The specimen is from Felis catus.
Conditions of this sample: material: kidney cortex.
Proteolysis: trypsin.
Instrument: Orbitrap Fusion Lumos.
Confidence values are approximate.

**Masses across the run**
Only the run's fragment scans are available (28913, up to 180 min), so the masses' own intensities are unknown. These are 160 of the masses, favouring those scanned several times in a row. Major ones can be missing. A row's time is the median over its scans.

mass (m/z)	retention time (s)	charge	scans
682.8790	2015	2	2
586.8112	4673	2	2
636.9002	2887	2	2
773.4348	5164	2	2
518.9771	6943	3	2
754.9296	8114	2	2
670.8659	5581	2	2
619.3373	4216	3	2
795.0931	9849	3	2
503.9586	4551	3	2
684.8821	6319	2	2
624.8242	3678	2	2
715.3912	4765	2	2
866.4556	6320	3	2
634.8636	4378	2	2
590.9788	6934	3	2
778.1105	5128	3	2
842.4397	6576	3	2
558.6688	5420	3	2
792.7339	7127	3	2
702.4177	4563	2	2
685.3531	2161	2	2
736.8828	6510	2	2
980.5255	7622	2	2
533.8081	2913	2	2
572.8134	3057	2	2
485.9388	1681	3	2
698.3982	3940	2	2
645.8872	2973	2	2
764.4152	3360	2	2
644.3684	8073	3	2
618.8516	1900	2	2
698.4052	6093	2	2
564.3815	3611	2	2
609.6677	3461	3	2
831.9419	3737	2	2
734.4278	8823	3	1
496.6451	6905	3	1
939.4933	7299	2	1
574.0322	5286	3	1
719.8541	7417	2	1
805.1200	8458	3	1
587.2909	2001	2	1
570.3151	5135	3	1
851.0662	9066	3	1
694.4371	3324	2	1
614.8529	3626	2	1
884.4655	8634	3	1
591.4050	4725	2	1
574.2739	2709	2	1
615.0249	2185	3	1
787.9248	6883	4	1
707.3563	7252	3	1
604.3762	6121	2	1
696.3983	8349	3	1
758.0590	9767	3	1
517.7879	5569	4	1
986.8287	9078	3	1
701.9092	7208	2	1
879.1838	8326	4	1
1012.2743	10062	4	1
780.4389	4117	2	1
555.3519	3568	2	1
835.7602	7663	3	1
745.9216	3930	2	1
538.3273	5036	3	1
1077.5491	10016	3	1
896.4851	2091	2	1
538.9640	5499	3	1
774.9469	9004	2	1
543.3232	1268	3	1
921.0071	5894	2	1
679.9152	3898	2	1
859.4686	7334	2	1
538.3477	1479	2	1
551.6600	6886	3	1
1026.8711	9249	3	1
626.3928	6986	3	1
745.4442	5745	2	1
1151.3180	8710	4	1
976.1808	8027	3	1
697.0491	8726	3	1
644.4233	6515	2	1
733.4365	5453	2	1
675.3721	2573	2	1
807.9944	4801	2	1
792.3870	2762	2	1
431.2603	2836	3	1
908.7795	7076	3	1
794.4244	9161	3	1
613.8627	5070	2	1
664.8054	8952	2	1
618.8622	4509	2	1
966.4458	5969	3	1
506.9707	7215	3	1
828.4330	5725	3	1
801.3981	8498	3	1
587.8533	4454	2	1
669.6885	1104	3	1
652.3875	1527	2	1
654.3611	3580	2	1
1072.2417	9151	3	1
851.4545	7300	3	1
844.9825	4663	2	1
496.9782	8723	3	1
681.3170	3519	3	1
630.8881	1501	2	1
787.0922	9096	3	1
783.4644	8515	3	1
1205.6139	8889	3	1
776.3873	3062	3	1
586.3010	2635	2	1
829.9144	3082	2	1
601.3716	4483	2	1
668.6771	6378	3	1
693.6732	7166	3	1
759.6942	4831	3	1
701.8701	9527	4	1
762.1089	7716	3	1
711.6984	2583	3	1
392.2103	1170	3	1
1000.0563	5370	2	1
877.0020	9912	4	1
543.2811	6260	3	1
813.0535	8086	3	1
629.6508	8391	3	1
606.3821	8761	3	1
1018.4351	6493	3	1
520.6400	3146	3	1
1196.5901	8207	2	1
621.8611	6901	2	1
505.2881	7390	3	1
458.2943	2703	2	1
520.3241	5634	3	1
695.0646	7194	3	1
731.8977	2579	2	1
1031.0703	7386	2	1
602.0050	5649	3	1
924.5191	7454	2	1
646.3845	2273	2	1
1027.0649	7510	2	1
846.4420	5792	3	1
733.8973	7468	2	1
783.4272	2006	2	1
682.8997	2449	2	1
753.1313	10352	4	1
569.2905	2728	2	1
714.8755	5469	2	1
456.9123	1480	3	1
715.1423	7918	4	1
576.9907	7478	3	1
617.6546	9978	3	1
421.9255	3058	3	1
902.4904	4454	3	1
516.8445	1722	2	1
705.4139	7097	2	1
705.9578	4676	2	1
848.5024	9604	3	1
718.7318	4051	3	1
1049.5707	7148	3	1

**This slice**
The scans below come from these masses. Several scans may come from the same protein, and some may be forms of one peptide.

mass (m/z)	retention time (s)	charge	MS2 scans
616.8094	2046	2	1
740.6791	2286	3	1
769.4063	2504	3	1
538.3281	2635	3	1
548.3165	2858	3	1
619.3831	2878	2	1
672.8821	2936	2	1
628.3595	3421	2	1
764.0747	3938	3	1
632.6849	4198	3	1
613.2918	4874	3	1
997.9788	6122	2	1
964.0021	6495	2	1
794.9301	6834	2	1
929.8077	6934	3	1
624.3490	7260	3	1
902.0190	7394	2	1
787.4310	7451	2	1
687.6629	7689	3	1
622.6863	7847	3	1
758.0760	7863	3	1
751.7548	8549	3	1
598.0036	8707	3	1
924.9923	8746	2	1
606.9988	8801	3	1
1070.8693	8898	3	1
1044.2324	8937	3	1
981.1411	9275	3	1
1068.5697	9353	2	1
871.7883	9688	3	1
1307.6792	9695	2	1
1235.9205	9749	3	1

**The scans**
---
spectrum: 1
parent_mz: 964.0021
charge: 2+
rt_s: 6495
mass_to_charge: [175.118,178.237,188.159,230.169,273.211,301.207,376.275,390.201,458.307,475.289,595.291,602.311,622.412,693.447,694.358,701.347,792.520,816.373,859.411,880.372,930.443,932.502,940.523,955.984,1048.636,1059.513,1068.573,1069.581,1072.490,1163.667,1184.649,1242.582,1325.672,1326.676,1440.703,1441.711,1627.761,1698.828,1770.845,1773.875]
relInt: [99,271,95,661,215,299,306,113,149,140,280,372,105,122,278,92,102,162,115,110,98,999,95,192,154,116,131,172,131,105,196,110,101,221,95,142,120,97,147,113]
Peptide candidates:
1) (tmt)-AWDQEAQGAGPELGLR, 90%
From: Aldehyde dehydrogenase family 16 member A1 (ALDH16A1, A0ABI7Z9S8)
Annotated peaks: 175.118 [y1] | 230.169 [tag ion] | 273.211 [a1] | 301.207 [b1] | 458.307 [y4] | 602.311 [b3] | 859.411 [b5] | 930.443 [b6] | 1068.573 [y11] | 1069.581 [y11 isotope] | 1325.672 [y13] | 1440.703 [y14] | 1441.711 [y14 isotope]
Likely co-fragmented peptide: (tmt)-SYDVPPPPM(ox)EPDHPFYSNISK(tmt) (3+, m/z 964.48): 376.275 [y1] | 595.291 [b3] | 694.358 [b4] | 940.523 [y6] | 1184.649 [y8]

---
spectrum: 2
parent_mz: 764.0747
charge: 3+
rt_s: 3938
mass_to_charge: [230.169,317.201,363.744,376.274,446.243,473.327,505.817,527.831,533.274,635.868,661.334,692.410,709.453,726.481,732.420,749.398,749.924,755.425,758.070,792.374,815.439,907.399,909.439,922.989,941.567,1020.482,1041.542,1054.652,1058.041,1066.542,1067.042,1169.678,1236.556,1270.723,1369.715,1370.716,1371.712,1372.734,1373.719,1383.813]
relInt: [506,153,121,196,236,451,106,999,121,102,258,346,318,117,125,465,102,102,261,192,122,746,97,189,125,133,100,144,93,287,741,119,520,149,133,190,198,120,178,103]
Peptide candidates:
1) (tmt)-SESQMDITDINTPRPK(tmt), 99%
From: Neprilysin (MME, A0ABI7WS94)
Annotated peaks: 230.169 [tag ion] | 317.201 [b1] | 363.744 [y4^2+] | 376.274 [y1] | 446.243 [b2] | 473.327 [y2] | 527.831 [y7^2+] | 533.274 [b3] | 635.868 [y9^2+] | 661.334 [b4] | 692.410 [y10^2+] | 709.453 [y4-NH3] | 726.481 [y4] | 749.924 [y11^2+] | 758.070 [p-H2O^3+] | 792.374 [b5] | 815.439 [y12^2+] | 907.399 [b6] | 909.439 [b14^2+] | 922.989 [y14^2+] | 941.567 [y6] | 1020.482 [b7] | 1054.652 [y7] | 1169.678 [y8] | 1236.556 [b9] | 1270.723 [y9] | 1383.813 [y10]

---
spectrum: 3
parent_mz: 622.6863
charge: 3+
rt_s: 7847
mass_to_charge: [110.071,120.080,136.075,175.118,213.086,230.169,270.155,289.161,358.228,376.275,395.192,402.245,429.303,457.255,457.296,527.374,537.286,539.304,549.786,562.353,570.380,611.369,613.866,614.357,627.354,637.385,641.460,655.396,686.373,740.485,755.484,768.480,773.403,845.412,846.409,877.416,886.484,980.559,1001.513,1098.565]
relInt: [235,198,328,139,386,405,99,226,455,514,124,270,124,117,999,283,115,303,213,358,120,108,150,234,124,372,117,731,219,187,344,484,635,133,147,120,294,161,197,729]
Peptide candidates:
1) (tmt)-QVPTLPDISFHLGGR, 99%
From: renin (REN, A0ABI7Z074)
Annotated peaks: 110.071 [immonium H] | 120.080 [immonium F] | 175.118 [y1] | 213.086 [PD internal] | 230.169 [tag ion] | 270.155 [y5^2+] | 289.161 [y3] | 358.228 [b1] | 402.245 [y4] | 429.303 [a2] | 457.296 [b2] | 539.304 [y5] | 549.786 [y10^2+] | 637.385 [b4-H2O] | 655.396 [b4] | 686.373 [y6] | 740.485 [a5] | 768.480 [b5] | 773.403 [y7] | 886.484 [y8] | 980.559 [b7] | 1001.513 [y9] | 1098.565 [y10]

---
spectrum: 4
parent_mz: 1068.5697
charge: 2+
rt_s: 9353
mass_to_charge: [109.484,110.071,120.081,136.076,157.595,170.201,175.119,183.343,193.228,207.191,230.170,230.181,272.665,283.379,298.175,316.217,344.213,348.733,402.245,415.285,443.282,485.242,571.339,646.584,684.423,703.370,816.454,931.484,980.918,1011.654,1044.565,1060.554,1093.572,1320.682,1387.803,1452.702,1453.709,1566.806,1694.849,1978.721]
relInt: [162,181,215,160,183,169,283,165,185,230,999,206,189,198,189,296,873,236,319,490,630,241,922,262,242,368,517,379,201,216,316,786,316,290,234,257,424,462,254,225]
Peptide candidates:
1) (tmt)-NVQIC(cam)SIFEIATELNR, 99%
From: Dihydrolipoamide acetyltransferase component of pyruvate dehydrogenase complex (DBT, A0ABI7YYP4)
Annotated peaks: 120.081 [immonium F] | 175.119 [y1] | 230.170 [tag ion] | 316.217 [a1] | 344.213 [b1] | 402.245 [y3] | 415.285 [a2] | 443.282 [b2] | 571.339 [b3] | 684.423 [b4] | 703.370 [y6] | 816.454 [y7] | 931.484 [b6] | 1044.565 [b7] | 1320.682 [b9] | 1452.702 [y12] | 1453.709 [y12 isotope]

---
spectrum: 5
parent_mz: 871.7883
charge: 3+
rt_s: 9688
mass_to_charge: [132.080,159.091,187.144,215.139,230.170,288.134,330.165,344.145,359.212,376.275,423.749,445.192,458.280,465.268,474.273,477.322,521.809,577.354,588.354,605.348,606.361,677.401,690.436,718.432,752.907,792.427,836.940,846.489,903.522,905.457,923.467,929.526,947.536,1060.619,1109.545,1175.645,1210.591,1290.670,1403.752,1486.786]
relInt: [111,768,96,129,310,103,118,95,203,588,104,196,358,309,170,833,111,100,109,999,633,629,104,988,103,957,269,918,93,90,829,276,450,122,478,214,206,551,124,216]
Peptide candidates:
1) (tmt)-EVFIQTLDDLTWMDAETK(tmt), 99%
From: Neprilysin (MME, A0ABI7WS94)
Annotated peaks: 159.091 [immonium W] | 187.144 [TL-CO internal] | 215.139 [TL internal] | 230.170 [tag ion] | 288.134 [TW internal] | 330.165 [TLD internal] | 344.145 [LDD internal] | 359.212 [b1] | 376.275 [y1] | 445.192 [TLDD internal] | 458.280 [b2] | 477.322 [y2] | 577.354 [a3] | 588.354 [y3-H2O] | 605.348 [b3] | 606.361 [y3] | 677.401 [y4] | 690.436 [a4] | 718.432 [b4] | 792.427 [y5] | 846.489 [b5] | 905.457 [y6-H2O] | 923.467 [y6] | 929.526 [b6-H2O] | 947.536 [b6] | 1060.619 [b7] | 1109.545 [y7] | 1175.645 [b8] | 1210.591 [y8] | 1290.670 [b9] | 1403.752 [b10] | 1486.786 [b11-H2O]

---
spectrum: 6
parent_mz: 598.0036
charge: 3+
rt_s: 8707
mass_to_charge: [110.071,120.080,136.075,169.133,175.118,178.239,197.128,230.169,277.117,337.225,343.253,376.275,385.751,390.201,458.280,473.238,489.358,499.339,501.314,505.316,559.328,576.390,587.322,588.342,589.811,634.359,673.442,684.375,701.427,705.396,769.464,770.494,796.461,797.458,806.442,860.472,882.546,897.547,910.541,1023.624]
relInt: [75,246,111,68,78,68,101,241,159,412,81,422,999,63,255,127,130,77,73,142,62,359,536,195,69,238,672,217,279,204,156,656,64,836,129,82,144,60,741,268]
Peptide candidates:
1) NNPVLLEDPVLSAIAAR, 85%
From: NADP-dependent oxidoreductase domain-containing protein (AKR1C3, A0ABI7XTY8)
Annotated peaks: 175.118 [y1] | 501.314 [y5] | 588.342 [y6] | 634.359 [b6-NH3] | 701.427 [y7] | 897.547 [y9]

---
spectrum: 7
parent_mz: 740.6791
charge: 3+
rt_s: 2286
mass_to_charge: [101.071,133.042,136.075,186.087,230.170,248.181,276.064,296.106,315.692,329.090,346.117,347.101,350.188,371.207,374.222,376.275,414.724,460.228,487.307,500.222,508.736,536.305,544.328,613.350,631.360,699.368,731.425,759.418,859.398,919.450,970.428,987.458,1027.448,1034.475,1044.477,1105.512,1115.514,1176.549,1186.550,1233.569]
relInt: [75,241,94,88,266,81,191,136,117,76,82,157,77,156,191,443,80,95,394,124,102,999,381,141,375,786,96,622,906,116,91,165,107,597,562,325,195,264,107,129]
Peptide candidates:
1) (tmt)-GSIGSQC(cam)DAAGQC(cam)YC(cam)K(tmt), 99%
From: Heparan sulfate proteoglycan 2 (HSPG2, A0ABI8AJ26)
Annotated peaks: 101.071 [immonium Q] | 133.042 [immonium C(cam)] | 136.075 [immonium Y] | 186.087 [GQ internal] | 230.170 [tag ion] | 276.064 [C(cam)D internal] | 346.117 [GQC(cam) internal] | 347.101 [C(cam)DA internal] | 350.188 [y3^2+] | 374.222 [b2] | 376.275 [y1] | 487.307 [b3] | 536.305 [y2] | 544.328 [b4] | 613.350 [b5-H2O] | 631.360 [b5] | 699.368 [y3] | 731.425 [a6] | 759.418 [b6] | 859.398 [y4] | 919.450 [b7] | 970.428 [y5-NH3] | 987.458 [y5] | 1027.448 [y6-NH3] | 1034.475 [b8] | 1044.477 [y6] | 1105.512 [b9] | 1115.514 [y7] | 1176.549 [b10] | 1186.550 [y8] | 1233.569 [b11]

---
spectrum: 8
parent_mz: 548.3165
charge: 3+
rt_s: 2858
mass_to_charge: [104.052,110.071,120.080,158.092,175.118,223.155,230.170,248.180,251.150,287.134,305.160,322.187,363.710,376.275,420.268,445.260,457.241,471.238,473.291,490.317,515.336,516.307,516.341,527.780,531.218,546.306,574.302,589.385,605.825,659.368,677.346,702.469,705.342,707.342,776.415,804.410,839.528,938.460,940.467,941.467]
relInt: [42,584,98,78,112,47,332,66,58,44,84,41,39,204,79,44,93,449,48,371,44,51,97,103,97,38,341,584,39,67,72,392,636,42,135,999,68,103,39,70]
Peptide candidates:
1) (tmt)-SQEMVHLVNK(tmt), 99%
From: CD44 antigen (CD44, A0ABI7YNP0)
Annotated peaks: 104.052 [immonium M] | 110.071 [immonium H] | 223.155 [HL-CO internal] | 230.170 [tag ion] | 251.150 [HL internal] | 376.275 [y1] | 420.268 [y5^2+] | 445.260 [b2] | 471.238 [b6^2+] | 473.291 [y2-NH3] | 490.317 [y2] | 527.780 [b7^2+] | 546.306 [a3] | 574.302 [b3] | 589.385 [y3] | 677.346 [a4] | 702.469 [y4] | 705.342 [b4] | 776.415 [a5] | 804.410 [b5] | 839.528 [y5] | 941.467 [b6]

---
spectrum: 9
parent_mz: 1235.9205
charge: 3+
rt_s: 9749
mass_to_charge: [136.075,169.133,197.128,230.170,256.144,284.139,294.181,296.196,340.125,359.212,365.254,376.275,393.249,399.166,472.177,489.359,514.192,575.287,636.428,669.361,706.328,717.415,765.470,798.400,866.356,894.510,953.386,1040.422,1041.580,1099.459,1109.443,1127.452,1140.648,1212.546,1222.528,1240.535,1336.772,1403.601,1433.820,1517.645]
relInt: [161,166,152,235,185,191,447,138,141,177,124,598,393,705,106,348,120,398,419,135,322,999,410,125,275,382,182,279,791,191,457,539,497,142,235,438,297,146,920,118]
Peptide candidates:
1) (tmt)-ESEMC(cam)SSSIYNQNDPWDPPVVFEEFLK(tmt), 99%
From: Amine oxidase (AOC1, A0ABI7XRB1)
Annotated peaks: 136.075 [immonium Y] | 169.133 [PV-CO internal] | 197.128 [PV internal] | 230.170 [tag ion] | 256.144 [PW-CO internal] | 284.139 [PW internal] | 294.181 [PPV internal] | 296.196 [PVV internal] | 359.212 [b1] | 376.275 [y1] | 393.249 [PPVV internal] | 399.166 [DPW internal] | 472.177 [NQND internal] | 489.359 [y2] | 514.192 [DPWD internal] | 575.287 [b3] | 636.428 [y3] | 669.361 [PPVVFE internal] | 706.328 [b4] | 717.415 [y10^2+] | 765.470 [y4] | 866.356 [b5] | 894.510 [y5] | 953.386 [b6] | 1040.422 [b7] | 1041.580 [y6] | 1099.459 [a8] | 1109.443 [b8-H2O] | 1127.452 [b8] | 1140.648 [y7] | 1212.546 [a9] | 1222.528 [b9-H2O] | 1240.535 [b9] | 1336.772 [y9] | 1403.601 [b10] | 1433.820 [y10] | 1517.645 [b11]

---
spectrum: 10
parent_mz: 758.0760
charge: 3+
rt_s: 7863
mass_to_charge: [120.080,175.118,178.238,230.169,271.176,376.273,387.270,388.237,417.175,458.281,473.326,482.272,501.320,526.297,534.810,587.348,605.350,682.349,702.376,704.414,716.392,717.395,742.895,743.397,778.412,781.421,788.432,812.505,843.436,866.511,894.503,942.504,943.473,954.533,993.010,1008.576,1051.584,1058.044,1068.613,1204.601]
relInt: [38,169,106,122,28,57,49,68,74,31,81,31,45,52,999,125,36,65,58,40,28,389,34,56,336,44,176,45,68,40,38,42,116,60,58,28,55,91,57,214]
Peptide candidates:
1) (tmt)-GTITDAPGFDPLRDAEVLR, 99%
From: Annexin (ANXA11, A0ABI7Z3U0)
Annotated peaks: 120.080 [immonium F] | 175.118 [y1] | 230.169 [tag ion] | 271.176 [y2-NH3] | 387.270 [y3] | 388.237 [b2] | 417.175 [PGFD internal] | 473.326 [a3] | 482.272 [DPLR internal] | 501.320 [b3] | 526.297 [y9-NH3^2+] | 534.810 [y9^2+] | 587.348 [y5] | 682.349 [PLRDAE internal] | 702.376 [y6] | 717.395 [b5] | 742.895 [y13^2+] | 743.397 [y13^2+ isotope] | 778.412 [y14^2+] | 788.432 [b6] | 843.436 [b14^2+] | 942.504 [b8] | 943.473 [b16^2+] | 954.533 [y8-NH3] | 993.010 [b17^2+] | 1051.584 [y9-NH3] | 1068.613 [y9] | 1204.601 [b10]

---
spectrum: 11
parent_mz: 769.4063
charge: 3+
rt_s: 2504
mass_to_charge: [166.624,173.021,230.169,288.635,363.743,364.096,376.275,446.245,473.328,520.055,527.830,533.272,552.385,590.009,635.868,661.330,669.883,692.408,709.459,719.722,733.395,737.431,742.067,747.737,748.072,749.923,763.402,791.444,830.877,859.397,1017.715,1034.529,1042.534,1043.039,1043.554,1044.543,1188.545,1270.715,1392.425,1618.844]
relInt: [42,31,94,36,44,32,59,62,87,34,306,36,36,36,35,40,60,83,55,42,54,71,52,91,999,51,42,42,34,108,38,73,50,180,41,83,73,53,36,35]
Relative to scan 2, the neutral mass is about 15.99 Da heavier. Shared peaks include that scan's y1, y2, y4^2+, y7^2+, y9, y9^2+, y10^2+ and y11^2+.
Peptide candidates:
1) (tmt)-SESQM(ox)DITDINTPRPK(tmt), 99%
From: Neprilysin (MME, A0ABI7WS94)
Annotated peaks: 230.169 [tag ion] | 363.743 [y4^2+] | 376.275 [y1] | 446.245 [b2] | 473.328 [y2] | 527.830 [y7^2+] | 533.272 [b3] | 635.868 [y9^2+] | 661.330 [b4] | 692.408 [y10^2+] | 709.459 [y4-NH3] | 748.072 [p-CH4SO^3+] | 749.923 [y11^2+] | 763.402 [p-H2O^3+] | 859.397 [b6-CH4SO] | 1188.545 [b9-CH4SO] | 1270.715 [y9]

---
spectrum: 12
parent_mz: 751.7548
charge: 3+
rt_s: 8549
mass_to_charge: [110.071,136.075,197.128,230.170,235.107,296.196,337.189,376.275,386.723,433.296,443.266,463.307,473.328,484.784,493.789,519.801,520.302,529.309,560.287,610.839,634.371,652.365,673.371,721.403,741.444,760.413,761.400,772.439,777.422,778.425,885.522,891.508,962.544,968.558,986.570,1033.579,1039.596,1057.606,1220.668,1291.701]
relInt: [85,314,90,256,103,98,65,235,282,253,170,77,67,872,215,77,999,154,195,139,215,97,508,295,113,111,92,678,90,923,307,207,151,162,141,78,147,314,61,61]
Peptide candidates:
1) (tmt)-SQDIVLTAYAALGSNSGK(tmt), 99%
From: NADP-dependent oxidoreductase domain-containing protein (AKR1C3, A0ABI7XTY8)
Annotated peaks: 136.075 [immonium Y] | 230.170 [tag ion] | 235.107 [AY internal] | 376.275 [y1] | 433.296 [y2] | 560.287 [b3] | 634.371 [y4] | 673.371 [b4] | 721.403 [y5] | 760.413 [y6-H2O] | 761.400 [y6-NH3] | 772.439 [b5] | 778.425 [y6] | 885.522 [b6] | 891.508 [y7] | 962.544 [y8] | 968.558 [b7-H2O] | 986.570 [b7] | 1033.579 [y9] | 1039.596 [b8-H2O] | 1057.606 [b8] | 1220.668 [b9] | 1291.701 [b10]

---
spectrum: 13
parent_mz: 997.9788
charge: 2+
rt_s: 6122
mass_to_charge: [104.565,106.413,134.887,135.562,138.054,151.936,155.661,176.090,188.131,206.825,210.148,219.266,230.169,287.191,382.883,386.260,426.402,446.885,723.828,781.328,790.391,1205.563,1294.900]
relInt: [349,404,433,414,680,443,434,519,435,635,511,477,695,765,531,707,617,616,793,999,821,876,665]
Peptide candidates:
1) (tmt)-GVGMSEPLVDC(cam)EGYPR, 90%
From: 26S proteasome non-ATPase regulatory subunit 9 (A0ABI7Z3T4)
Annotated peaks: 230.169 [tag ion] | 287.191 [b1] | 386.260 [b2] | 781.328 [y6] | 790.391 [b6] | 1205.563 [y10]

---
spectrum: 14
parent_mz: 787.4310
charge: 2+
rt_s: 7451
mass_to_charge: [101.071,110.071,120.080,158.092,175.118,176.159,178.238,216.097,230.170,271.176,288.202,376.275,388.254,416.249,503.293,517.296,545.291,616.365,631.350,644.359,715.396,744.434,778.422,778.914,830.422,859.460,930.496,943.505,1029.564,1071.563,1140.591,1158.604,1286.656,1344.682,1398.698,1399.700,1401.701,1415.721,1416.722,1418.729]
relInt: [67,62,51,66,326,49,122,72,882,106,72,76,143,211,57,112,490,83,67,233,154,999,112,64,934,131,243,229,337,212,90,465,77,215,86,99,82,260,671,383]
Peptide candidates:
1) (tmt)-WEVADLQSQLR, 99%
From: Ubiquinol-cytochrome c reductase core protein 2 (UQCRC2, A0ABI7YQ76)
Annotated peaks: 101.071 [immonium Q] | 158.092 [y1-NH3] | 175.118 [y1] | 216.097 [QS internal] | 230.170 [tag ion] | 271.176 [y2-NH3] | 288.202 [y2] | 388.254 [a1] | 416.249 [b1] | 503.293 [y4] | 517.296 [a2] | 545.291 [b2] | 616.365 [a3] | 631.350 [y5] | 644.359 [b3] | 715.396 [b4] | 744.434 [y6] | 778.422 [p-H2O^2+] | 778.914 [p-NH3^2+] | 830.422 [b5] | 859.460 [y7] | 930.496 [y8] | 943.505 [b6] | 1029.564 [y9] | 1071.563 [b7] | 1140.591 [b8-H2O] | 1158.604 [b8] | 1286.656 [b9]

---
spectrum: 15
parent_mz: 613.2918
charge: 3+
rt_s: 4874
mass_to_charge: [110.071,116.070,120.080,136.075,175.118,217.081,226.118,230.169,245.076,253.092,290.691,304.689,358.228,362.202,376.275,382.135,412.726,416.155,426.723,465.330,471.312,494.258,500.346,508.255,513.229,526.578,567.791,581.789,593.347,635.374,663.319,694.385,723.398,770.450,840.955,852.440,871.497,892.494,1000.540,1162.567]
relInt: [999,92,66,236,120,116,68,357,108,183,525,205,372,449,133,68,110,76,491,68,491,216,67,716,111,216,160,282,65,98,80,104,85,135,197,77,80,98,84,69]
Peptide candidates:
1) (tmt)-QLHDEYFYHDEL, 99%
From: EF-hand domain-containing protein (RCN2, A0ABI7YAS5)
Annotated peaks: 110.071 [immonium H] | 120.080 [immonium F] | 136.075 [immonium Y] | 217.081 [DE-CO internal] | 230.169 [tag ion] | 245.076 [DE internal] | 253.092 [HD internal] | 304.689 [b3^2+] | 358.228 [b1] | 362.202 [b4^2+] | 382.135 [HDE internal] | 416.155 [YHD internal] | 426.723 [b5^2+] | 471.312 [b2] | 508.255 [b6^2+] | 513.229 [y4] | 581.789 [b7^2+] | 663.319 [b8^2+] | 723.398 [b4] | 852.440 [b5] | 1162.567 [b7]

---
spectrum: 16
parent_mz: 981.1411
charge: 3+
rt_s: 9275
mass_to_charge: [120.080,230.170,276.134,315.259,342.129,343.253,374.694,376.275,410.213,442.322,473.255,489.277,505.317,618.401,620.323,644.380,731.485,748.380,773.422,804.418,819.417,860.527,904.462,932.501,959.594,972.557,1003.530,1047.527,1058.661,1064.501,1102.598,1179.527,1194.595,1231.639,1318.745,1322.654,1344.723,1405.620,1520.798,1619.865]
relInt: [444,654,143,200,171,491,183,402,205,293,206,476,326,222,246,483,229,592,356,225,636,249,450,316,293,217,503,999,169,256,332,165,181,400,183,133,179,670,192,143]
Peptide candidates:
1) (tmt)-ENFQALDFQLTPEDMESLDSLNR, 99%
From: NADP-dependent oxidoreductase domain-containing protein (AKR1C3, A0ABI7XTY8)
Annotated peaks: 120.080 [immonium F] | 230.170 [tag ion] | 276.134 [FQ internal] | 342.129 [PED internal] | 473.255 [b2] | 489.277 [y4] | 620.323 [b3] | 748.380 [b4] | 804.418 [y7] | 819.417 [b5] | 932.501 [b6] | 1047.527 [b7] | 1064.501 [y9] | 1179.527 [y10] | 1194.595 [b8] | 1322.654 [b9] | 1405.620 [y12]

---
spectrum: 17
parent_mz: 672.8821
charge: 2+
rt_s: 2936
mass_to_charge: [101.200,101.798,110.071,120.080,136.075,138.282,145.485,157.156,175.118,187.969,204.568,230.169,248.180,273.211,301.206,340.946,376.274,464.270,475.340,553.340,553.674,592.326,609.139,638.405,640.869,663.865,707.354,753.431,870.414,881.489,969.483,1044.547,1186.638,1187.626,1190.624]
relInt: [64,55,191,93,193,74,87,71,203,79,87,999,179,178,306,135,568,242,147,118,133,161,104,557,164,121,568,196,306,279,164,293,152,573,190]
Peptide candidates:
1) (tmt)-AYQN(deam)YVK(tmt), 99%
From: Neprilysin (MME, A0ABI7WS94)
Annotated peaks: 136.075 [immonium Y] | 230.169 [tag ion] | 273.211 [a1] | 301.206 [b1] | 376.274 [y1] | 464.270 [b2] | 475.340 [y2] | 592.326 [b3] | 638.405 [y3] | 707.354 [b4] | 753.431 [y4] | 870.414 [b5] | 881.489 [y5] | 969.483 [b6] | 1044.547 [y6]

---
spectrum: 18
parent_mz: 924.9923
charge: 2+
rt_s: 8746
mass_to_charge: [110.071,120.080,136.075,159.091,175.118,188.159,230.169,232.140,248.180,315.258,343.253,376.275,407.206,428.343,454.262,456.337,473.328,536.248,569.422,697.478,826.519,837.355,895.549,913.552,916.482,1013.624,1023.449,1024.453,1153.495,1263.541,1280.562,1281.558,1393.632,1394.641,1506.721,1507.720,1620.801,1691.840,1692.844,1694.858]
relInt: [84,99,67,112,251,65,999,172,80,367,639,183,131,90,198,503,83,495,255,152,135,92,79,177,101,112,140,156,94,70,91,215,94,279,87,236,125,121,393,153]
Peptide candidates:
1) (tmt)-LLIQESVWDETMR, 99%
From: Aldehyde dehydrogenase family 16 member A1 (ALDH16A1, A0ABI7Z9S8)
Annotated peaks: 159.091 [immonium W] | 175.118 [y1] | 230.169 [tag ion] | 315.258 [a1] | 343.253 [b1] | 407.206 [y3] | 428.343 [a2] | 456.337 [b2] | 536.248 [y4] | 569.422 [b3] | 697.478 [b4] | 826.519 [b5] | 837.355 [y6] | 895.549 [b6-H2O] | 913.552 [b6] | 916.482 [p-NH3^2+] | 1023.449 [y8] | 1024.453 [y8 isotope] | 1280.562 [y10] | 1393.632 [y11] | 1506.721 [y12]

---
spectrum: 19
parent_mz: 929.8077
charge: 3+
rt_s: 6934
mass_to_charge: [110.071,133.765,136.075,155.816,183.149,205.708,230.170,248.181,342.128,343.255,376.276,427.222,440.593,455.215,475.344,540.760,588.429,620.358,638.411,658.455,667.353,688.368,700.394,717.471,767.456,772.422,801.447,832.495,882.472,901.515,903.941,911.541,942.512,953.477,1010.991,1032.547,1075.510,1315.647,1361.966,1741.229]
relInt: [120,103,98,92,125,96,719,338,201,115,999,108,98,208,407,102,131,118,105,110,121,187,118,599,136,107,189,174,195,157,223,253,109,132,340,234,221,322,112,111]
Peptide candidates:
1) (tmt)-SEYDREALLGGQEEVDEYVK(tmt), 90%
From: EF-hand domain-containing protein (RCN2, A0ABI7YAS5)
Annotated peaks: 136.075 [immonium Y] | 230.170 [tag ion] | 376.276 [y1] | 475.344 [y2] | 540.760 [b7^2+] | 638.411 [y3] | 767.456 [y4] | 882.472 [y5] | 903.941 [b14^2+] | 953.477 [b15^2+] | 1010.991 [b16^2+] | 1032.547 [y16^2+] | 1075.510 [b17^2+]

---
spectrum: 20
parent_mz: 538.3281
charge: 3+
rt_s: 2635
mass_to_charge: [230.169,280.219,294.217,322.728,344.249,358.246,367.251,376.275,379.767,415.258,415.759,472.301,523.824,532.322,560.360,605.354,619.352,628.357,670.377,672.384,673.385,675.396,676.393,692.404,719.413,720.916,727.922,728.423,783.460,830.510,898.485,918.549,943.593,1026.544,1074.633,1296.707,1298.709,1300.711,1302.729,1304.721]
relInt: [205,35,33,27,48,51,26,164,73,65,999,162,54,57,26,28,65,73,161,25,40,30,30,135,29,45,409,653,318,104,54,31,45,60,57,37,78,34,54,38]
Peptide candidates:
1) (tmt)-K(tmt)GADIMYK(tmt), 99%
From: a variant or close relative of ADP/ATP translocase (SLC25A4, A0ABI7VVB8)
Annotated peaks: 230.169 [tag ion] | 294.217 [b1^2+] | 322.728 [b2^2+] | 358.246 [b3^2+] | 376.275 [y1] | 415.759 [b4^2+] | 472.301 [b5^2+] | 532.322 [p-H2O^3+] | 619.352 [b7^2+] | 670.377 [y3] | 783.460 [y4] | 830.510 [b4] | 898.485 [y5] | 943.593 [b5] | 1026.544 [y7] | 1074.633 [b6]

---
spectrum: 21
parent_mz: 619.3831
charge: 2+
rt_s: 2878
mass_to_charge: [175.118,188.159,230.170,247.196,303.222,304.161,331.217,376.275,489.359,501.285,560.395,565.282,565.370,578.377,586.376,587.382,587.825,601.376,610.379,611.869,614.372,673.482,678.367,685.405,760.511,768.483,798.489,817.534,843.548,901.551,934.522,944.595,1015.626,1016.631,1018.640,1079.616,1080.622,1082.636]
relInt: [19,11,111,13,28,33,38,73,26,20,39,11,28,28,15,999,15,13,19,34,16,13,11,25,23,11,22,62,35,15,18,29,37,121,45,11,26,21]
Peptide candidates:
1) (tmt)-TM(ox)SIALK(tmt), 90%
From: Dihydrolipoamide acetyltransferase component of pyruvate dehydrogenase complex (DBT, A0ABI7YYP4)
Annotated peaks: 230.170 [tag ion] | 303.222 [a1] | 331.217 [b1] | 376.275 [y1] | 489.359 [y2] | 501.285 [b3-CH4SO] | 560.395 [y3] | 565.282 [b3] | 587.382 [p-CH4SO^2+] | 610.379 [p-H2O^2+] | 614.372 [b4-CH4SO] | 673.482 [y4] | 678.367 [b4] | 685.405 [b5-CH4SO] | 760.511 [y5] | 798.489 [b6-CH4SO] | 843.548 [y6-CH4SO]

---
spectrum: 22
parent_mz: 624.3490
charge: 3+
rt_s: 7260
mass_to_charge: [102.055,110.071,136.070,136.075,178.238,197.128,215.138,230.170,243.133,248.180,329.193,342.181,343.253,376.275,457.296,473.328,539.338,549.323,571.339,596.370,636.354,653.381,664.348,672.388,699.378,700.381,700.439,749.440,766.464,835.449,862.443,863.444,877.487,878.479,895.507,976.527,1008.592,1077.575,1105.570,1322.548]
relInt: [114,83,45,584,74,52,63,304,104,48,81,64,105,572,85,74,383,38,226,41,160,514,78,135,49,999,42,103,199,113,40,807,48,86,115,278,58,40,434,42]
Peptide candidates:
1) (tmt)-LNNEYLELNYK(tmt), 99%
From: Neprilysin (MME, A0ABI7WS94)
Annotated peaks: 102.055 [immonium E] | 136.075 [immonium Y] | 215.138 [LE-CO internal] | 230.170 [tag ion] | 243.133 [LE internal] | 343.253 [b1] | 376.275 [y1] | 457.296 [b2] | 539.338 [y2] | 571.339 [b3] | 636.354 [y3-NH3] | 653.381 [y3] | 672.388 [a4] | 700.381 [b4] | 749.440 [y4-NH3] | 766.464 [y4] | 835.449 [a5] | 863.444 [b5] | 878.479 [y5-NH3] | 895.507 [y5] | 976.527 [b6] | 1008.592 [y6] | 1077.575 [a7] | 1105.570 [b7]

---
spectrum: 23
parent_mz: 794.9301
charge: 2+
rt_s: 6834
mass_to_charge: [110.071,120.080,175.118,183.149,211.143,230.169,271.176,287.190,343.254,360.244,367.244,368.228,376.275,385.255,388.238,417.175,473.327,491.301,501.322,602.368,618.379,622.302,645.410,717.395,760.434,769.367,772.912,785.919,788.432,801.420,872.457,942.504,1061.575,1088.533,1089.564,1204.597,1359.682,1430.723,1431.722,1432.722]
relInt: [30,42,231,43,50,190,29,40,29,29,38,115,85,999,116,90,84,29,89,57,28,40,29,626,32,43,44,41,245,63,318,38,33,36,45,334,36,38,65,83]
Compared with scan 10, this peptide measures about 683.36 Da lighter. The peaks in common include scan 10's b2, b3, b5, b6, b8, b10 and y1. Shifted by that mass: scan 10's y9 to 385.255 (y3 here).
Peptide candidates:
1) (tmt)-GTITDAPGFDPLR, 99%
From: Annexin (ANXA11, A0ABI7Z3U0)
Annotated peaks: 120.080 [immonium F] | 175.118 [y1] | 183.149 [PL-CO internal] | 211.143 [PL internal] | 230.169 [tag ion] | 271.176 [y2-NH3] | 287.190 [b1] | 360.244 [a2] | 367.244 [y3-H2O] | 368.228 [y3-NH3] | 385.255 [y3] | 388.238 [b2] | 417.175 [PGFD internal] | 473.327 [a3] | 501.322 [b3] | 602.368 [b4] | 717.395 [b5] | 760.434 [a6] | 785.919 [p-H2O^2+] | 788.432 [b6] | 801.420 [y7] | 872.457 [y8] | 942.504 [b8] | 1061.575 [a9] | 1088.533 [y10] | 1089.564 [b9] | 1204.597 [b10]

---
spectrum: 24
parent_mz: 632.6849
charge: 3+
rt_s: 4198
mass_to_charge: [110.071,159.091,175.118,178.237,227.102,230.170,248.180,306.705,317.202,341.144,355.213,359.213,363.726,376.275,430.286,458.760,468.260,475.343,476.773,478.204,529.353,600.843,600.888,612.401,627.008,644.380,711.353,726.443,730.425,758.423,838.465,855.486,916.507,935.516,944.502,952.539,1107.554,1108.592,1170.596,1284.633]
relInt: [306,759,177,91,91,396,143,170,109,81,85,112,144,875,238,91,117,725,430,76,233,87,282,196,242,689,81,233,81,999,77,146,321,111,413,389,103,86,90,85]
Peptide candidates:
1) (tmt)-SIVDNWPENHVK(tmt), 99%
From: Malic enzyme (ME2, A0ABI7XDN3)
Annotated peaks: 110.071 [immonium H] | 159.091 [immonium W] | 227.102 [PE internal] | 230.170 [tag ion] | 306.705 [y3^2+] | 317.202 [b1] | 341.144 [PEN internal] | 355.213 [y4-NH3^2+] | 363.726 [y4^2+] | 376.275 [y1] | 430.286 [b2] | 468.260 [y6-NH3^2+] | 475.343 [y2] | 476.773 [y6^2+] | 478.204 [PENH internal] | 529.353 [b3] | 612.401 [y3] | 627.008 [p-NH3^3+] | 644.380 [b4] | 711.353 [b10^2+] | 726.443 [y4] | 730.425 [a5] | 758.423 [b5] | 838.465 [y5-NH3] | 855.486 [y5] | 916.507 [a6] | 935.516 [y6-NH3] | 944.502 [b6] | 952.539 [y6] | 1170.596 [b8] | 1284.633 [b9]

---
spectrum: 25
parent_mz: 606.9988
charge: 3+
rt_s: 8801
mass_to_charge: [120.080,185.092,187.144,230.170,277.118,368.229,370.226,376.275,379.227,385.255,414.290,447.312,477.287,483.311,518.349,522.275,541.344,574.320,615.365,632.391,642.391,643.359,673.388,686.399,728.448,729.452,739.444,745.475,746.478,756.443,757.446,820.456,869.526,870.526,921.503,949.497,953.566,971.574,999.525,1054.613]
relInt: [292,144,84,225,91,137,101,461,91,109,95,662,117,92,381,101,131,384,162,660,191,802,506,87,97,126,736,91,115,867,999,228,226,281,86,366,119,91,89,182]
Peptide candidates:
1) (tmt)-ALC(cam)VFEMPTGVPLR, 99%
From: Amine oxidase (AOC1, A0ABI7XRB1)
Annotated peaks: 120.080 [immonium F] | 230.170 [tag ion] | 368.229 [y3-NH3] | 370.226 [y7^2+] | 385.255 [y3] | 414.290 [b2] | 541.344 [y5] | 574.320 [b3] | 642.391 [y6] | 673.388 [b4] | 739.444 [y7] | 820.456 [b5] | 921.503 [a6] | 949.497 [b6] | 999.525 [y9]

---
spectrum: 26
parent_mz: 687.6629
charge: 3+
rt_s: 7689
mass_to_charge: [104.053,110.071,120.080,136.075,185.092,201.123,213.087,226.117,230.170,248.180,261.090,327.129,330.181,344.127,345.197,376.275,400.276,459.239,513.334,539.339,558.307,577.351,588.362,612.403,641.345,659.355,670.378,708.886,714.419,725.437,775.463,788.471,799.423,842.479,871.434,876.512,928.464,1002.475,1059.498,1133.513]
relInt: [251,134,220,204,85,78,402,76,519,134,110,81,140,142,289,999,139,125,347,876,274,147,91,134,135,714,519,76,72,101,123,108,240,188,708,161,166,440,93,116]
Peptide candidates: unidentified

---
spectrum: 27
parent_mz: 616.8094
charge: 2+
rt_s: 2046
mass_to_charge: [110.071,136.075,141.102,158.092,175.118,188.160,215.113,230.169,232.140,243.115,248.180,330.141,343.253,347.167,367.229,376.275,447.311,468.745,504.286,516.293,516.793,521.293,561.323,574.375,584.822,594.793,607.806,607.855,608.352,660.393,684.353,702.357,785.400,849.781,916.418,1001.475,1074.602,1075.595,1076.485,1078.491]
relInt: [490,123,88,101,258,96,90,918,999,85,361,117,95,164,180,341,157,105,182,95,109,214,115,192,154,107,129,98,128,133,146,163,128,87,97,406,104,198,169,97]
Peptide candidates:
1) (tmt)-SGFYTTN(deam)GR, 99%
From: N-acetylgalactosamine-6-sulfatase (GALNS, A0ABI7WMC6)
Annotated peaks: 136.075 [immonium Y] | 158.092 [y1-NH3] | 175.118 [y1] | 215.113 [y2-NH3] | 230.169 [tag ion] | 232.140 [y2] | 330.141 [y3-NH3] | 347.167 [y3] | 521.293 [b3] | 607.806 [p-H2O^2+] | 684.353 [b4] | 785.400 [b5] | 916.418 [y8] | 1001.475 [b7]

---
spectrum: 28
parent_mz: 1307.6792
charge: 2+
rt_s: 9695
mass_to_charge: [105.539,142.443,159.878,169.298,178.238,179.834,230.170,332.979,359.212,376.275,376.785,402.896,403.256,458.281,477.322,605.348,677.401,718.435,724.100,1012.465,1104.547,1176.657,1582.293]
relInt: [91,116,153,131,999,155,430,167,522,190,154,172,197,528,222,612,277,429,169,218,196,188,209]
Peptide candidates:
1) (tmt)-EVFIQTLDDLTWMDAETK(tmt) with an M+1 precursor, 90%
From: Neprilysin (MME, A0ABI7WS94)
Annotated peaks: 230.170 [tag ion] | 359.212 [b1] | 376.275 [y1] | 458.281 [b2] | 477.322 [y2] | 605.348 [b3] | 677.401 [y4] | 718.435 [b4]

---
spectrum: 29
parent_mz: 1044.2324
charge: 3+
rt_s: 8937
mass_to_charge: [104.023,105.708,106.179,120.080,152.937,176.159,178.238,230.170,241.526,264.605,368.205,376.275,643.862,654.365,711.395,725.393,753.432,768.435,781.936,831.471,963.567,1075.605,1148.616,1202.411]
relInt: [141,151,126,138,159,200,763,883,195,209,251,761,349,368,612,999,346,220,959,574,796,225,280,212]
Peptide candidates:
1) (tmt)-MDLEK(tmt)PNYIVPDYMPLVYDK(tmt), 90%
From: AAA+ ATPase domain-containing protein (DYNC1H1, A0ABI7XU61)
Annotated peaks: 230.170 [tag ion] | 376.275 [y1] | 643.862 [b7^2+] | 654.365 [y3] | 725.393 [b8^2+] | 753.432 [y4] | 781.936 [b9^2+] | 831.471 [b10^2+] | 963.567 [y6]

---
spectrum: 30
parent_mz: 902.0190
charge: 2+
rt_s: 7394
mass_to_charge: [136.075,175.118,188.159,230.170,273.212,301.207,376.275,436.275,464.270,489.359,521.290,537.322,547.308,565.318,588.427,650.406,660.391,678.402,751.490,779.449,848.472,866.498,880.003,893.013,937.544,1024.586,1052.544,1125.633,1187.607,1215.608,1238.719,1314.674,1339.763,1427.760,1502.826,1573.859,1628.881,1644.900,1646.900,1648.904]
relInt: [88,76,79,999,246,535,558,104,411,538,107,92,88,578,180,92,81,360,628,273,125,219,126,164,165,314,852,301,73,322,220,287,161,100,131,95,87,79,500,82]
Peptide candidates:
1) (tmt)-AYTLTSADYVLK(tmt), 99%
From: renin (REN, A0ABI7Z074)
Annotated peaks: 136.075 [immonium Y] | 230.170 [tag ion] | 273.212 [a1] | 301.207 [b1] | 376.275 [y1] | 436.275 [a2] | 464.270 [b2] | 489.359 [y2] | 537.322 [a3] | 547.308 [b3-H2O] | 565.318 [b3] | 588.427 [y3] | 650.406 [a4] | 660.391 [b4-H2O] | 678.402 [b4] | 751.490 [y4] | 779.449 [b5] | 848.472 [b6-H2O] | 893.013 [p-H2O^2+] | 1024.586 [y7] | 1052.544 [b8] | 1125.633 [y8] | 1187.607 [a9] | 1215.608 [b9] | 1238.719 [y9] | 1314.674 [b10] | 1339.763 [y10] | 1427.760 [b11] | 1502.826 [y11]

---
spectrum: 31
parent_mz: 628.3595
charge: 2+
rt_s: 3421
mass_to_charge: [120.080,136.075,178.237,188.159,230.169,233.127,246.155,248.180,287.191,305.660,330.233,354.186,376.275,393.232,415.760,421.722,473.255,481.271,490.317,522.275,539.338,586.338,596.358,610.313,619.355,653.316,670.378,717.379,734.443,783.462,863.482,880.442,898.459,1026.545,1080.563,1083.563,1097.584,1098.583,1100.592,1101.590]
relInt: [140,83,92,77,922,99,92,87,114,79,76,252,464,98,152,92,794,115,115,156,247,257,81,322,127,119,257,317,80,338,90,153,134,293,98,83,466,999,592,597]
Against scan 20, this peptide measures about 357.26 Da lighter. Shared peaks include that scan's y1, y3 and y4. Shifted by that mass: scan 20's b4 to 473.255 (b3 here), b5 to 586.338 (b4 here), b6 to 717.379 (b5 here).
Peptide candidates:
1) (tmt)-GADIMYK(tmt), 99%
From: a variant or close relative of ADP/ATP translocase (SLC25A4, A0ABI7VVB8)
Annotated peaks: 136.075 [immonium Y] | 230.169 [tag ion] | 287.191 [b1] | 330.233 [a2] | 376.275 [y1] | 473.255 [b3] | 539.338 [y2] | 586.338 [b4] | 619.355 [p-H2O^2+] | 670.378 [y3] | 717.379 [b5] | 783.462 [y4] | 880.442 [b6]

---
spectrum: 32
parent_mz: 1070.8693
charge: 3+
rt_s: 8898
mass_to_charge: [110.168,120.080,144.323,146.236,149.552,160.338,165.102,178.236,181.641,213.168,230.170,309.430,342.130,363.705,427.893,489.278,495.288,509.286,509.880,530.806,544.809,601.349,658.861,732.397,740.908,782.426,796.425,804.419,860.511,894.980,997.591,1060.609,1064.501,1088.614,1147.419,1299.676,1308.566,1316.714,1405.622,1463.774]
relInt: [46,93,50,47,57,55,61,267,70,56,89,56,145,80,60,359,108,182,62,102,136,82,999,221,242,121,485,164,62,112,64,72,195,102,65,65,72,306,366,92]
Relative to scan 16, this peptide measures about 269.18 Da heavier. Recurring here: that scan's y4, y7, y9 and y12. Moved by the same mass: scan 16's b5 to 1088.614 (b7 here), b7 to 1316.714 (b9 here), b8 to 1463.774 (b10 here).
Peptide candidates:
1) (tmt)-IRENFQALDFQLTPEDMESLDSLNR, 90%
From: NADP-dependent oxidoreductase domain-containing protein (AKR1C3, A0ABI7XTY8)
Annotated peaks: 120.080 [immonium F] | 230.170 [tag ion] | 342.130 [PED internal] | 489.278 [y4] | 509.286 [b6^2+] | 544.809 [b7^2+] | 601.349 [b8^2+] | 658.861 [b9^2+] | 732.397 [b10^2+] | 796.425 [b11^2+] | 804.419 [y7] | 894.980 [b13-NH3^2+] | 1060.609 [a7] | 1064.501 [y9] | 1088.614 [b7] | 1299.676 [b9-NH3] | 1308.566 [y11] | 1316.714 [b9] | 1405.622 [y12] | 1463.774 [b10]

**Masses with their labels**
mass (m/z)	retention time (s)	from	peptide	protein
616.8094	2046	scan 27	(tmt)-SGFYTTN(deam)GR	GALNS
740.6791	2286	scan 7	(tmt)-GSIGSQC(cam)DAAGQC(cam)YC(cam)K(tmt)	HSPG2
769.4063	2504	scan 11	(tmt)-SESQM(ox)DITDINTPRPK(tmt)	MME
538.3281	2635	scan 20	(tmt)-K(tmt)GADIMYK(tmt)	a variant or close relative of SLC25A4
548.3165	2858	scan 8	(tmt)-SQEMVHLVNK(tmt)	CD44
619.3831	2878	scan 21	(tmt)-TM(ox)SIALK(tmt)	DBT
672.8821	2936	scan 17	(tmt)-AYQN(deam)YVK(tmt)	MME
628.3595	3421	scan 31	(tmt)-GADIMYK(tmt)	a variant or close relative of SLC25A4
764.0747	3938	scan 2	(tmt)-SESQMDITDINTPRPK(tmt)	MME
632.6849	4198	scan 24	(tmt)-SIVDNWPENHVK(tmt)	ME2
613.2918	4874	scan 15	(tmt)-QLHDEYFYHDEL	RCN2
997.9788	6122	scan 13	(tmt)-GVGMSEPLVDC(cam)EGYPR	26S proteasome non-ATPase regulatory subunit 9 (A0ABI7Z3T4)
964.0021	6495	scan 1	(tmt)-AWDQEAQGAGPELGLR	ALDH16A1
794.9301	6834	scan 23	(tmt)-GTITDAPGFDPLR	ANXA11
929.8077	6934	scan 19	(tmt)-SEYDREALLGGQEEVDEYVK(tmt)	RCN2
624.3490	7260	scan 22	(tmt)-LNNEYLELNYK(tmt)	MME
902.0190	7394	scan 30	(tmt)-AYTLTSADYVLK(tmt)	REN
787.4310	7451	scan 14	(tmt)-WEVADLQSQLR	UQCRC2
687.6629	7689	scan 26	no label	-
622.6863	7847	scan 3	(tmt)-QVPTLPDISFHLGGR	REN
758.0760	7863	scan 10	(tmt)-GTITDAPGFDPLRDAEVLR	ANXA11
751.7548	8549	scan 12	(tmt)-SQDIVLTAYAALGSNSGK(tmt)	AKR1C3
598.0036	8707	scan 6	NNPVLLEDPVLSAIAAR	AKR1C3
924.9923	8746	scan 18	(tmt)-LLIQESVWDETMR	ALDH16A1
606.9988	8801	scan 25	(tmt)-ALC(cam)VFEMPTGVPLR	AOC1
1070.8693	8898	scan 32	(tmt)-IRENFQALDFQLTPEDMESLDSLNR	AKR1C3
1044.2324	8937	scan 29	(tmt)-MDLEK(tmt)PNYIVPDYMPLVYDK(tmt)	DYNC1H1
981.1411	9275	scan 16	(tmt)-ENFQALDFQLTPEDMESLDSLNR	AKR1C3
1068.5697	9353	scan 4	(tmt)-NVQIC(cam)SIFEIATELNR	DBT
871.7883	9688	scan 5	(tmt)-EVFIQTLDDLTWMDAETK(tmt)	MME
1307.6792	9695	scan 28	(tmt)-EVFIQTLDDLTWMDAETK(tmt) with an M+1 precursor	MME
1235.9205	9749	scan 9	(tmt)-ESEMC(cam)SSSIYNQNDPWDPPVVFEEFLK(tmt)	AOC1

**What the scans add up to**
- Scans 1 and 18: 2 peptides of Aldehyde dehydrogenase family 16 member A1 (ALDH16A1, A0ABI7Z9S8). These scans cover residues 309-321 and 774-789 of its 802 residues.
- Scans 2, 5, 11, 17, 22 and 28: 4 peptides of Neprilysin (MME, A0ABI7WS94). These scans cover residues 4-19, 448-465, 492-502 and 660-666 of its 749 residues.
- Scans 3 and 30: 2 peptides of renin (REN, A0ABI7Z074). These scans cover residues 328-354 of its 407 residues.
- Scans 4 and 21: 2 peptides of Dihydrolipoamide acetyltransferase component of pyruvate dehydrogenase complex (DBT, A0ABI7YYP4). These scans cover residues 273-279 and 368-383 of its 489 residues.
- Scans 6, 12, 16 and 32: 4 peptides of NADP-dependent oxidoreductase domain-containing protein (AKR1C3, A0ABI7XTY8). These scans cover residues 315-332, 338-354 and 384-408 of its 430 residues.
- Scans 9 and 25: 2 peptides of Amine oxidase (AOC1, A0ABI7XRB1). These scans cover residues 420-433 and 634-660 of its 757 residues.
- Scans 10 and 23: 2 peptides of Annexin (ANXA11, A0ABI7Z3U0). These scans cover residues 216-234 of its 529 residues.
- Scans 15 and 19: 2 peptides of EF-hand domain-containing protein (RCN2, A0ABI7YAS5). These scans cover residues 37-56 and 306-317 of its 317 residues.
- Scans 20 and 31: 2 peptides of ADP/ATP translocase (SLC25A4, A0ABI7VVB8) or of its close relatives.